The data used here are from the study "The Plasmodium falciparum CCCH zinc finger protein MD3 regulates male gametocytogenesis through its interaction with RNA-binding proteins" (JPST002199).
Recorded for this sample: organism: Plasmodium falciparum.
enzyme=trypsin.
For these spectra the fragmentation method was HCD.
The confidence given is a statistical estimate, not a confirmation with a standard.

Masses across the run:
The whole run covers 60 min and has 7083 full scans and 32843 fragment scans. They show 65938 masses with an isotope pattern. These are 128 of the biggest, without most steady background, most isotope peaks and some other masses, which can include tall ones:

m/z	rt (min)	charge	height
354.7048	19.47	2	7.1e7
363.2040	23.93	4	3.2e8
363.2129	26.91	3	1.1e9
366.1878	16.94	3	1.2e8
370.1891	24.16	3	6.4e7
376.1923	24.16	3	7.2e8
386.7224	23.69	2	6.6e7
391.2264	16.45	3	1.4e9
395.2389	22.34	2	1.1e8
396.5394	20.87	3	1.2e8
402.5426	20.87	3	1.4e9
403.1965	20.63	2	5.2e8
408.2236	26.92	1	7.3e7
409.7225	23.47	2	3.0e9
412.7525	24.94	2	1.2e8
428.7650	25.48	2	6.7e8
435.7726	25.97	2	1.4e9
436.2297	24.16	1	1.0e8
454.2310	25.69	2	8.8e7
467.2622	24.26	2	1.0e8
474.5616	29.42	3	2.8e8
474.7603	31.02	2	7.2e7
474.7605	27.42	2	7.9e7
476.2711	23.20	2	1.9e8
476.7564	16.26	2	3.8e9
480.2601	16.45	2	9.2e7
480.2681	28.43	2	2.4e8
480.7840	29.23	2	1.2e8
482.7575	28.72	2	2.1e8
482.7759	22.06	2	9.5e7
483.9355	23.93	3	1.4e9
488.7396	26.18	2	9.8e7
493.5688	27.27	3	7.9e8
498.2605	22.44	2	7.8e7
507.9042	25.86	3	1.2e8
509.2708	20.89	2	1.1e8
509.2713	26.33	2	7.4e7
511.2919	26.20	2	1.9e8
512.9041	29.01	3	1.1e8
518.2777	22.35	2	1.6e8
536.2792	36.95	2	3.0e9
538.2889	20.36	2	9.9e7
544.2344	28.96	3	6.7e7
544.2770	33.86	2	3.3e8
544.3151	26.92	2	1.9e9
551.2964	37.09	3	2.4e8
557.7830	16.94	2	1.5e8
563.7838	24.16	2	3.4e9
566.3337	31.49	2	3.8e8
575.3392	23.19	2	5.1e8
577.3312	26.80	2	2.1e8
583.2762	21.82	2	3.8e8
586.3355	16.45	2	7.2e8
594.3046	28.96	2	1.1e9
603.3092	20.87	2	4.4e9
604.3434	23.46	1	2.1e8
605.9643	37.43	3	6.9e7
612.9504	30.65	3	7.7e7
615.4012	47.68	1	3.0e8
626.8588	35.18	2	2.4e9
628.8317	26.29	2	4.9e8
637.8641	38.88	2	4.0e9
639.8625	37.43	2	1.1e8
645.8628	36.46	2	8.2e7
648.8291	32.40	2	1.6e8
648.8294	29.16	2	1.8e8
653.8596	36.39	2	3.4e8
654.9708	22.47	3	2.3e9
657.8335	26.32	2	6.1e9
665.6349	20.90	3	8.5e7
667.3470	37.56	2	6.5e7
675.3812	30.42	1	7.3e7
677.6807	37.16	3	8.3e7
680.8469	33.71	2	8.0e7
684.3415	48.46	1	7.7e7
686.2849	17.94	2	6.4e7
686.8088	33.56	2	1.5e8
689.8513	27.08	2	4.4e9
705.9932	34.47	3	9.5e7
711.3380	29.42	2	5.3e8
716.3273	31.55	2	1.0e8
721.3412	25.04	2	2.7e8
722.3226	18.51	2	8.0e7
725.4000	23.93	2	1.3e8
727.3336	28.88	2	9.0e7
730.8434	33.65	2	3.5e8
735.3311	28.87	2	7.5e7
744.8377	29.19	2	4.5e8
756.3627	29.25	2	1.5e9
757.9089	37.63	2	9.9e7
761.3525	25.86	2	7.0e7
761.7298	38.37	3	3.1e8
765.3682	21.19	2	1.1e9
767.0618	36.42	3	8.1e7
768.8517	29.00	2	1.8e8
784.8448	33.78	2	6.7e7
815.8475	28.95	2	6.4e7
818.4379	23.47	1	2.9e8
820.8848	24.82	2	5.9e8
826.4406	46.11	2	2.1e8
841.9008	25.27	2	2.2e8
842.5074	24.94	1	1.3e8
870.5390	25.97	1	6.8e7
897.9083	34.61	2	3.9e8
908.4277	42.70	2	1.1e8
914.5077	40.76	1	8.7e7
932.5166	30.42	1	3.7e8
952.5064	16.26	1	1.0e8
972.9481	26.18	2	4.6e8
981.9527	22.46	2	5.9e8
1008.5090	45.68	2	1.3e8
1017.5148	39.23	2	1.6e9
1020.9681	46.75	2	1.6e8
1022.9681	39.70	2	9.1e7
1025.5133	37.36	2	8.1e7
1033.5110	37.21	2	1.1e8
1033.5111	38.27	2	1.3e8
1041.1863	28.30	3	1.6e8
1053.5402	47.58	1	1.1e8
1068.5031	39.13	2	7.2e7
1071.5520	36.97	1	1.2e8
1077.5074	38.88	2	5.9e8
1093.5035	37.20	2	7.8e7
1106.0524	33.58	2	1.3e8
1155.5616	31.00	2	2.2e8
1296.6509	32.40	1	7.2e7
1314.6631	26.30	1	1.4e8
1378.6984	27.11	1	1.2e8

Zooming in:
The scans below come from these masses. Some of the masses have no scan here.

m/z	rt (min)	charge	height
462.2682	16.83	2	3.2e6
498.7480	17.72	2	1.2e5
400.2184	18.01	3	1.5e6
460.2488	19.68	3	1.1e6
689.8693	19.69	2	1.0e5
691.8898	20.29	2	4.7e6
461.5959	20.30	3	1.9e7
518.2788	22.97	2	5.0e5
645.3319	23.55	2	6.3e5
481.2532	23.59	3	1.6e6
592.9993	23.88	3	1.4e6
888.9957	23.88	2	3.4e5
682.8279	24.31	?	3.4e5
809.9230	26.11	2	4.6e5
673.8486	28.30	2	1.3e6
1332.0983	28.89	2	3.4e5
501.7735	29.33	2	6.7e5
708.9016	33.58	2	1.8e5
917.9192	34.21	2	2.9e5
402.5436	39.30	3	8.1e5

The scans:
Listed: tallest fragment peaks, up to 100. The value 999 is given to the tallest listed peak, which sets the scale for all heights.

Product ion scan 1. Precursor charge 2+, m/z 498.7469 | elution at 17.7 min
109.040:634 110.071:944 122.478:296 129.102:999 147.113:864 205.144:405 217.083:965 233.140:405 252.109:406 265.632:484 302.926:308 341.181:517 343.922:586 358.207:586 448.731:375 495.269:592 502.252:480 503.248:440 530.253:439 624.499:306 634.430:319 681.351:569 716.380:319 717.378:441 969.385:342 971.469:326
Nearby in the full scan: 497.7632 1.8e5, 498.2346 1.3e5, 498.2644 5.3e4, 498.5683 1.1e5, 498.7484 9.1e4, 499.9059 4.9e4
Match: TDVWHNPK 0.98
Peak identities:
| m/z | ion |
|---|---|
| 129.102 | y1-H2O |
| 217.083 | b2 |
| 110.071 | H immonium |
| 147.113 | y1 |
| 495.269 | y4 |
| 358.207 | y3 |
| 681.351 | y5 |
| 341.181 | y5^2 |

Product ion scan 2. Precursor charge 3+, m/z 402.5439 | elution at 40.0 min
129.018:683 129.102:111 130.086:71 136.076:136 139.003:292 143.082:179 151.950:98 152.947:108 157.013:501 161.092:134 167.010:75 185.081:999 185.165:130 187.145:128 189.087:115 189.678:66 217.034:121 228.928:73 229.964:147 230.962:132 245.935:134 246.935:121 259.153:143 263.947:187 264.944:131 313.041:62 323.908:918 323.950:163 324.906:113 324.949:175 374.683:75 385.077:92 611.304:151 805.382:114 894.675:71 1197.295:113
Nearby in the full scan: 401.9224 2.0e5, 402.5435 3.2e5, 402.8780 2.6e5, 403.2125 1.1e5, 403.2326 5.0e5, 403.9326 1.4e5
Match: unassigned

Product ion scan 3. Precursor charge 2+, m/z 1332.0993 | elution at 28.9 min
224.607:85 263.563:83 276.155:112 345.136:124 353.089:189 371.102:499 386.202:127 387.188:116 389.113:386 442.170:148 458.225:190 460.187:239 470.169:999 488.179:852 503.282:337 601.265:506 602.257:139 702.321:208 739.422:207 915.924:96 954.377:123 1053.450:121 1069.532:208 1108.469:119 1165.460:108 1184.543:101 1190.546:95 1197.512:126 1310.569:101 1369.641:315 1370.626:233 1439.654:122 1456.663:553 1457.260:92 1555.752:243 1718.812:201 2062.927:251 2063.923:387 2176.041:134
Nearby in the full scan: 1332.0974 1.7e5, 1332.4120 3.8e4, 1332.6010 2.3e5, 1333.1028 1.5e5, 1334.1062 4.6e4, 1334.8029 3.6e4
Match: C[Pyro-carbamidomethyl]GSTVITDQYVSGQDNSEHVVQEK 0.70; another sequence or form 0.30
Peak identities:
| m/z | ion |
|---|---|
| 470.169 | b5-H2O |
| 488.179 | b5 |
| 1456.663 | y13 |
| 601.265 | b6 |
| 371.102 | b4-H2O |
| 2063.923 | y18 M+1 |
| 389.113 | b4 |
| 503.282 | y4 |
| 1369.641 | y12 |
| 2062.927 | y18 |
| 1555.752 | y14 |
| 460.187 | a5 |
| 702.321 | b7 |
| 1069.532 | y9 |
| 739.422 | y6 |
| 1718.812 | y15 |
| 458.225 | internal-ITDQ |
| 2176.041 | y19 |
| 386.202 | y3-H2O |
| 1439.654 | y13-NH3 |
| 1108.469 | b10 |
| 387.188 | y3-NH3 |
| 276.155 | y2 |
| 1184.543 | y10 |

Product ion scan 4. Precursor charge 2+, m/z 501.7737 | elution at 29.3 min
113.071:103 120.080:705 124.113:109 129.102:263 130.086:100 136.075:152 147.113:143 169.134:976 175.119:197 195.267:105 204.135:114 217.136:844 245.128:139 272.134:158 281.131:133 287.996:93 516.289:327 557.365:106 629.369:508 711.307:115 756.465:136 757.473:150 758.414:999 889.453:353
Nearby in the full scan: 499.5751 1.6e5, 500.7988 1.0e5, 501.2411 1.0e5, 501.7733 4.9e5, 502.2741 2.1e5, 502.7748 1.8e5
Match: LMELNINR 0.99
Peak identities:
| m/z | ion |
|---|---|
| 758.414 | y6 |
| 217.136 | a2 |
| 629.369 | y5 |
| 889.453 | y7 |
| 516.289 | y4 |
| 175.119 | y1 |
| 272.134 | y2-NH3 |
| 245.128 | b2 |

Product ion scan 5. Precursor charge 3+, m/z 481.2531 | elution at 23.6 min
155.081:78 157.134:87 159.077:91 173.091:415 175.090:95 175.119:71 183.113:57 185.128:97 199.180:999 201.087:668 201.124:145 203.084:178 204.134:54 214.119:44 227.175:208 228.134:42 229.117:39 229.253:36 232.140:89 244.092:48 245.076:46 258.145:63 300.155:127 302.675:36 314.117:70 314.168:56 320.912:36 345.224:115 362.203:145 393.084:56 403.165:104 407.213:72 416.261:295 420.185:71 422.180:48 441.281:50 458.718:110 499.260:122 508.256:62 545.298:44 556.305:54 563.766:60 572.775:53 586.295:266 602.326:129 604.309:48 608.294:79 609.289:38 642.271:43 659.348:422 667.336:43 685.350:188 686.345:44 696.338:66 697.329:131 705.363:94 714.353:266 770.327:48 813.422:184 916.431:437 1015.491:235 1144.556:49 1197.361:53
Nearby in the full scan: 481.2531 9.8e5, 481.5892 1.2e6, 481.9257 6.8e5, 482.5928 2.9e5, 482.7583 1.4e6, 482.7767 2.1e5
Match: LIAEVCVQSHSQK 0.99
Peak identities:
| m/z | ion |
|---|---|
| 199.180 | a2 |
| 201.087 | internal-AE |
| 916.431 | y8 |
| 173.091 | y3-NH3^2 |
| 586.295 | y5 |
| 714.353 | y6 |
| 1015.491 | y9 |
| 227.175 | b2 |
| 813.422 | y7 |
| 203.084 | internal-VC |
| 362.203 | y3 |
| 201.124 | internal-EV-CO |
| 697.329 | y6-NH3 |
| 300.155 | internal-AEV |
| 499.260 | y4 |
| 458.718 | y8^2 |
| 403.165 | internal-AEVC |
| 185.128 | internal-IA |
| 175.090 | internal-VC-CO |
| 157.134 | internal-IA-CO |
| 608.294 | y11^2 |
| 407.213 | y7^2 |
| 696.338 | y6-H2O |
| 258.145 | y2-NH3 |
| 508.256 | y9^2 |
| 563.766 | y10-H2O^2 |
| 572.775 | y10^2 |
| 228.134 | internal-VQ |
| 229.117 | internal-EV |

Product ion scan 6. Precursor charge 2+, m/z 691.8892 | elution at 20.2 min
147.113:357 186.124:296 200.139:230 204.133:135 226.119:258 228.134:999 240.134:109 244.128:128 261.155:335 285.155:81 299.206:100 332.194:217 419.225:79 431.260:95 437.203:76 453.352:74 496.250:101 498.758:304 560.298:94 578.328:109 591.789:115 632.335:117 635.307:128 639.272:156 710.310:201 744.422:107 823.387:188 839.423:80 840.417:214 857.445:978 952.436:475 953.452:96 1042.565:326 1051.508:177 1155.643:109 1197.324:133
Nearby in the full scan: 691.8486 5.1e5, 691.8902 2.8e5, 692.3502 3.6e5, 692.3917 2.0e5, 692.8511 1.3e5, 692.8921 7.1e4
Match: INIGKPQVNTNGK 0.99
Peak identities:
| m/z | ion |
|---|---|
| 228.134 | b2 |
| 857.445 | y8 |
| 147.113 | y1 |
| 1042.565 | y10 |
| 186.124 | y2-H2O |
| 226.119 | internal-PQ |
| 200.139 | a2 |
| 840.417 | y8-NH3 |
| 204.133 | y2 |
| 632.335 | y6 |
| 1155.643 | y11 |
| 578.328 | y11^2 |
| 299.206 | internal-IGK |
| 285.155 | internal-NIG |
| 419.225 | y4 |

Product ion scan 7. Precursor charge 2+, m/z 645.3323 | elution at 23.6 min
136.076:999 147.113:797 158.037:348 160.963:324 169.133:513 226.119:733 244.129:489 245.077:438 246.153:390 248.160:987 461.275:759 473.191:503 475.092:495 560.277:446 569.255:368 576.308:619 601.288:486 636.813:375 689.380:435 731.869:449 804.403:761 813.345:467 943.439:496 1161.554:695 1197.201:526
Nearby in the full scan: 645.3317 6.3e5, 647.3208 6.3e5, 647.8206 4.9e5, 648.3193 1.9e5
Match: KDEIDIDNVTK 0.99
Peak identities:
| m/z | ion |
|---|---|
| 248.160 | y2 |
| 147.113 | y1 |
| 804.403 | y7 |
| 461.275 | y4 |
| 226.119 | b2-H2O |
| 1161.554 | y10 |
| 576.308 | y5 |
| 473.191 | internal-DEID |
| 943.439 | b8 |
| 244.129 | b2 |
| 601.288 | b5 |
| 245.077 | internal-DE |
| 689.380 | y6 |
| 636.813 | prec-NH3^2 |

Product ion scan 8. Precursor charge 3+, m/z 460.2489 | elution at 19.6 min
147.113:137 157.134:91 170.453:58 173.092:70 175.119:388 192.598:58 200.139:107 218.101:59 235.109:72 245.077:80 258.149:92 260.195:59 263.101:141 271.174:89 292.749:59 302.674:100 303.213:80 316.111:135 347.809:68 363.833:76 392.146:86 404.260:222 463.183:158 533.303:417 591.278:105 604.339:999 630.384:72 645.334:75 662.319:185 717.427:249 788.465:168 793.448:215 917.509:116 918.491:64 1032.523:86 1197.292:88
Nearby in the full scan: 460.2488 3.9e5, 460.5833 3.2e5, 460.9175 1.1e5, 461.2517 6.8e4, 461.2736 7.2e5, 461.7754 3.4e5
Match: AKFDEAIAETKR 0.99
Peak identities:
| m/z | ion |
|---|---|
| 604.339 | y5 |
| 533.303 | y4 |
| 175.119 | y1 |
| 717.427 | y6 |
| 404.260 | y3 |
| 662.319 | b6 |
| 788.465 | y7 |
| 463.183 | internal-FDEA |
| 263.101 | internal-FD |
| 316.111 | internal-DEA |
| 917.509 | y8 |
| 200.139 | b2 |
| 591.278 | b5 |
| 302.674 | y5^2 |
| 258.149 | y4-H2O^2 |
| 1032.523 | y9 |
| 392.146 | internal-FDE |
| 303.213 | y2 |
| 245.077 | internal-DE |
| 645.334 | y11-H2O^2 |
| 235.109 | internal-FD-CO |

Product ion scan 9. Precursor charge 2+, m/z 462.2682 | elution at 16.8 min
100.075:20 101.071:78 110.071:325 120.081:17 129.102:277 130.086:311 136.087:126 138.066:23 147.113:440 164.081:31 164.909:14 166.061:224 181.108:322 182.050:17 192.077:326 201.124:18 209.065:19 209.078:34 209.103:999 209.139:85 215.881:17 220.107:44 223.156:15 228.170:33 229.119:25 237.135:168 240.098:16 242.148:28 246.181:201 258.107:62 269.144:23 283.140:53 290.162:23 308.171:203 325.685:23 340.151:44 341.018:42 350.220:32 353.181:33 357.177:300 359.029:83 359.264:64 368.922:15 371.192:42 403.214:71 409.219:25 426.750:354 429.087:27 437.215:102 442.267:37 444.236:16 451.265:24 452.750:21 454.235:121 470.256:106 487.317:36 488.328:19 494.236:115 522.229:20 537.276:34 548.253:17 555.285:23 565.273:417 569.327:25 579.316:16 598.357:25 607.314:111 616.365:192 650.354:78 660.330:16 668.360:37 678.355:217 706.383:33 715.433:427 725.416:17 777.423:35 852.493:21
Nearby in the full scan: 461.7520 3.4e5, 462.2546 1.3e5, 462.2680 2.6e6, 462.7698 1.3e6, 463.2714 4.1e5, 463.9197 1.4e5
Match: AHVEQIVK 0.99
Peak identities:
| m/z | ion |
|---|---|
| 209.103 | b2 |
| 147.113 | y1 |
| 715.433 | y6 |
| 565.273 | b5 |
| 426.750 | y7^2 |
| 110.071 | H immonium |
| 181.108 | a2 |
| 130.086 | y1-NH3 |
| 357.177 | internal-VEQ |
| 129.102 | y1-H2O |
| 678.355 | b6 |
| 308.171 | b3 |
| 246.181 | y2 |
| 616.365 | y5 |
| 237.135 | internal-HV |
| 494.236 | internal-HVEQ |
| 437.215 | b4 |
| 209.139 | internal-HV-CO |
| 101.071 | Q immonium |
| 359.264 | y3 |
| 258.107 | internal-EQ |
| 283.140 | b5^2 |
| 371.192 | internal-EQI |
| 777.423 | b7 |
| 537.276 | a5 |
| 228.170 | y2-H2O |
| 353.181 | internal-EQI-H2O |
| 242.148 | internal-QI |
| 229.119 | internal-VE |
| 598.357 | y5-H2O |
| 409.219 | a4 |
| 290.162 | b3-H2O |
| 852.493 | y7 |
| 201.124 | internal-VE-CO |
| 240.098 | internal-EQ-H2O |

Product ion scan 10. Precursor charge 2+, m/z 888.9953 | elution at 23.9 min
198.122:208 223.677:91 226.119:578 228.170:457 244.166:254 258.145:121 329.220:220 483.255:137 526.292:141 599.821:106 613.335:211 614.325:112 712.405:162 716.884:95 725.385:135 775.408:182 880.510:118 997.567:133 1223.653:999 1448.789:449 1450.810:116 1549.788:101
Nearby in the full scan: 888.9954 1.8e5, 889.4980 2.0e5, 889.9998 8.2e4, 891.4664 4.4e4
Match: VKTPQPETAIVSGPQPK 0.99
Peak identities:
| m/z | ion |
|---|---|
| 1223.653 | y12 |
| 226.119 | internal-PQ |
| 228.170 | b2 |
| 1448.789 | y14 |
| 244.166 | y2 |
| 329.220 | b3 |
| 613.335 | y6 |
| 198.122 | internal-PQ-CO |
| 775.408 | y15^2 |
| 712.405 | y7 |
| 526.292 | y5 |
| 997.567 | y10 |

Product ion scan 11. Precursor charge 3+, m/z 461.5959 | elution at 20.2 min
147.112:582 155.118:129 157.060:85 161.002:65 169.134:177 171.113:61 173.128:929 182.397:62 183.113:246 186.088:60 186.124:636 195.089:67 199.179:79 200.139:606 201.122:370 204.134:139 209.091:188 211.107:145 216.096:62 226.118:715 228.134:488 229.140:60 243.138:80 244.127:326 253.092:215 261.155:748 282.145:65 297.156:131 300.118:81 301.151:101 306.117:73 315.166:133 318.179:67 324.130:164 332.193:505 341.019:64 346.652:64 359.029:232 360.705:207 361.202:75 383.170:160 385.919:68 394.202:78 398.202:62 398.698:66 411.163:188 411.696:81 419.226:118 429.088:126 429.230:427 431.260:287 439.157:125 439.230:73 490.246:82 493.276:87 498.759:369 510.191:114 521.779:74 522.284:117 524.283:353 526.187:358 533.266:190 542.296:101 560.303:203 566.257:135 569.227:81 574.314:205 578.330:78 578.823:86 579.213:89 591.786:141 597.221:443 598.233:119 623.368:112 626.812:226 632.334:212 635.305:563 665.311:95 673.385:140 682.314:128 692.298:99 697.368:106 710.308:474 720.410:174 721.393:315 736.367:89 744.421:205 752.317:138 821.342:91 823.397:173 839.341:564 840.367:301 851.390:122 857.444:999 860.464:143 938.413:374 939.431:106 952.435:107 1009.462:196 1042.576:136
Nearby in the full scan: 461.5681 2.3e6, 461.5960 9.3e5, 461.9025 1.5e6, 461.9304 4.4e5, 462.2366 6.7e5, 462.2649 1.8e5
The same neutral mass as scan 6, at another charge and at about the same time. The peaks in common include that scan's b2, y1, y2, y4, y6, y8, y10 and y11^2.
Match: INIGKPQVNTNGK 0.99
Peak identities:
| m/z | ion |
|---|---|
| 857.444 | y8 |
| 186.124 | y2-H2O |
| 200.139 | a2 |
| 147.112 | y1 |
| 228.134 | b2 |
| 429.230 | y8^2 |
| 632.334 | y6 |
| 533.266 | y5 |
| 211.107 | b2-NH3 |
| 204.134 | y2 |
| 1042.576 | y10 |
| 315.166 | internal-VNT |
| 297.156 | internal-VNT-H2O |
| 419.226 | y4 |
| 301.151 | y3-NH3 |
| 493.276 | y9^2 |
| 578.330 | y11^2 |
| 521.779 | y10^2 |
| 439.230 | internal-PQVN |
| 318.179 | y3 |

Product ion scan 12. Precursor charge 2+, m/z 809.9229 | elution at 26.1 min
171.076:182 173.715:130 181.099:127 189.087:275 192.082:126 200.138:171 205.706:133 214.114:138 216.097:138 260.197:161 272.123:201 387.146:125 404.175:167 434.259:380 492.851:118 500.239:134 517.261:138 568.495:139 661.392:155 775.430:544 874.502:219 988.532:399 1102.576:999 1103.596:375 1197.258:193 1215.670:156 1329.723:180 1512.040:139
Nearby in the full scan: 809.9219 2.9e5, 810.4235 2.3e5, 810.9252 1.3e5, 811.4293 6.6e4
Match: TSTNINNVNNLSSIK 0.99
Peak identities:
| m/z | ion |
|---|---|
| 1102.576 | y10 |
| 775.430 | y7 |
| 988.532 | y9 |
| 434.259 | y4 |
| 189.087 | b2 |
| 874.502 | y8 |
| 272.123 | b3-H2O |
| 171.076 | b2-H2O |
| 1329.723 | y12 |
| 404.175 | b4 |
| 260.197 | y2 |
| 1215.670 | y11 |
| 661.392 | y6 |
| 216.097 | internal-TN |
| 517.261 | b5 |
| 500.239 | b5-NH3 |
| 387.146 | b4-NH3 |

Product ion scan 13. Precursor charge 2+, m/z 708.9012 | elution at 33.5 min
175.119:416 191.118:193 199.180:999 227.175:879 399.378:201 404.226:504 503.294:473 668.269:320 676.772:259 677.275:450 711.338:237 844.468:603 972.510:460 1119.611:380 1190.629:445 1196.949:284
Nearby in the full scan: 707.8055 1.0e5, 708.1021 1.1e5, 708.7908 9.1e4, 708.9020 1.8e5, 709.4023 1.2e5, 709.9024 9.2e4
Match: LLAFQNNIVTQR 0.99
Peak identities:
| m/z | ion |
|---|---|
| 199.180 | a2 |
| 227.175 | b2 |
| 844.468 | y7 |
| 404.226 | y3 |
| 503.294 | y4 |
| 972.510 | y8 |
| 1190.629 | y10 |
| 175.119 | y1 |

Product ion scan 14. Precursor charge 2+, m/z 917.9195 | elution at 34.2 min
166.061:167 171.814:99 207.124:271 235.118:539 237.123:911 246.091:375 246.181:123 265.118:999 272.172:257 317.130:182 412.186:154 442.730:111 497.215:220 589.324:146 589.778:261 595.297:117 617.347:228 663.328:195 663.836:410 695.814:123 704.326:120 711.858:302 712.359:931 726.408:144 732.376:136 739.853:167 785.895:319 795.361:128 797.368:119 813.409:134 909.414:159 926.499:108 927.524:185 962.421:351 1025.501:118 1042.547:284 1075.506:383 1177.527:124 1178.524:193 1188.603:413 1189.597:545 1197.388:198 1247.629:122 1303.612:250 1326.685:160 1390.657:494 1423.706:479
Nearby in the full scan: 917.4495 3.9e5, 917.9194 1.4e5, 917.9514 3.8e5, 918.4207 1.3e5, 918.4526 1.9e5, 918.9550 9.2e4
Match: MNAQSDIIDDDMLTPR 0.99
Peak identities:
| m/z | ion |
|---|---|
| 1189.597 | y10 M+1 |
| 1390.657 | y12 |
| 1188.603 | y10 |
| 1075.506 | y9 |
| 246.091 | b2 |
| 962.421 | y8 |
| 272.172 | y2 |
| 1303.612 | y11 |
| 617.347 | y5 |
| 317.130 | b3 |
| 909.414 | prec-NH3^2 |
| 732.376 | y6 |

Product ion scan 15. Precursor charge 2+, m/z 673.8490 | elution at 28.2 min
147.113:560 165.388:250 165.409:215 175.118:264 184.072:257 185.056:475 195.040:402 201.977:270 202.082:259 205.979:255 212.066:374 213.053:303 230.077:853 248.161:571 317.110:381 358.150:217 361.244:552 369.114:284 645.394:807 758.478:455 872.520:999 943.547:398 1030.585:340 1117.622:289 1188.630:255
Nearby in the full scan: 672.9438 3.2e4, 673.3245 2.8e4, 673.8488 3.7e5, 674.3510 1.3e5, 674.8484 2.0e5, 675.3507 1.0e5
Match: DNSSANLNGLITK 0.99
Peak identities:
| m/z | ion |
|---|---|
| 872.520 | y8 |
| 230.077 | b2 |
| 645.394 | y6 |
| 248.161 | y2 |
| 147.113 | y1 |
| 361.244 | y3 |
| 758.478 | y7 |
| 317.110 | b3 |
| 212.066 | b2-H2O |
| 1030.585 | y10 |
| 213.053 | b2-NH3 |
| 1117.622 | y11 |
| 202.082 | a2 |

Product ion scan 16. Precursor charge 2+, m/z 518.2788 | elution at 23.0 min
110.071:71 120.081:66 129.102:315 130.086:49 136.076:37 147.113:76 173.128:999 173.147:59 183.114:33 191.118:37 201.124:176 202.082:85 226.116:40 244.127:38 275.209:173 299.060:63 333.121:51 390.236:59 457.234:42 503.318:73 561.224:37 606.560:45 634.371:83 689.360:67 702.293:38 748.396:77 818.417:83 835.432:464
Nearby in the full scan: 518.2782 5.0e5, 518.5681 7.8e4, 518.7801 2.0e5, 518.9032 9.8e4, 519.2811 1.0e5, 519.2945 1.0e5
Match: SLSNMLDKK 0.99
Peak identities:
| m/z | ion |
|---|---|
| 173.128 | a2 |
| 835.432 | y7 |
| 129.102 | y1-H2O |
| 201.124 | b2 |
| 275.209 | y2 |
| 202.082 | internal-SN |
| 634.371 | y5 |
| 818.417 | y7-NH3 |
| 748.396 | y6 |
| 147.113 | y1 |
| 503.318 | y4 |
| 390.236 | y3 |
| 333.121 | internal-SNM |
| 130.086 | y1-NH3 |
| 183.114 | b2-H2O |

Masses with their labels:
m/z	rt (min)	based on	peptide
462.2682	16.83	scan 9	AHVEQIVK
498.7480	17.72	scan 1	TDVWHNPK
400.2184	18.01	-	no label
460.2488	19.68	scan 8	AKFDEAIAETKR
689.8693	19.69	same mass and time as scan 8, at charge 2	AKFDEAIAETKR
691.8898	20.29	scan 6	INIGKPQVNTNGK
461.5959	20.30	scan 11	INIGKPQVNTNGK
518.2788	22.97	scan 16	SLSNMLDKK
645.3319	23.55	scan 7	KDEIDIDNVTK
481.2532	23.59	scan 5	LIAEVCVQSHSQK
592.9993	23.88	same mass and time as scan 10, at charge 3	VKTPQPETAIVSGPQPK
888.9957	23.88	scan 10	VKTPQPETAIVSGPQPK
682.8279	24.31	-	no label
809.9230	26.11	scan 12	TSTNINNVNNLSSIK
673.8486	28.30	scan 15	DNSSANLNGLITK
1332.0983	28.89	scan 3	C[Pyro-carbamidomethyl]GSTVITDQYVSGQDNSEHVVQEK (uncertain)
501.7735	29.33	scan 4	LMELNINR
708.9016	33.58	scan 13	LLAFQNNIVTQR
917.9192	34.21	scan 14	MNAQSDIIDDDMLTPR
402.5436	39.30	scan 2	no label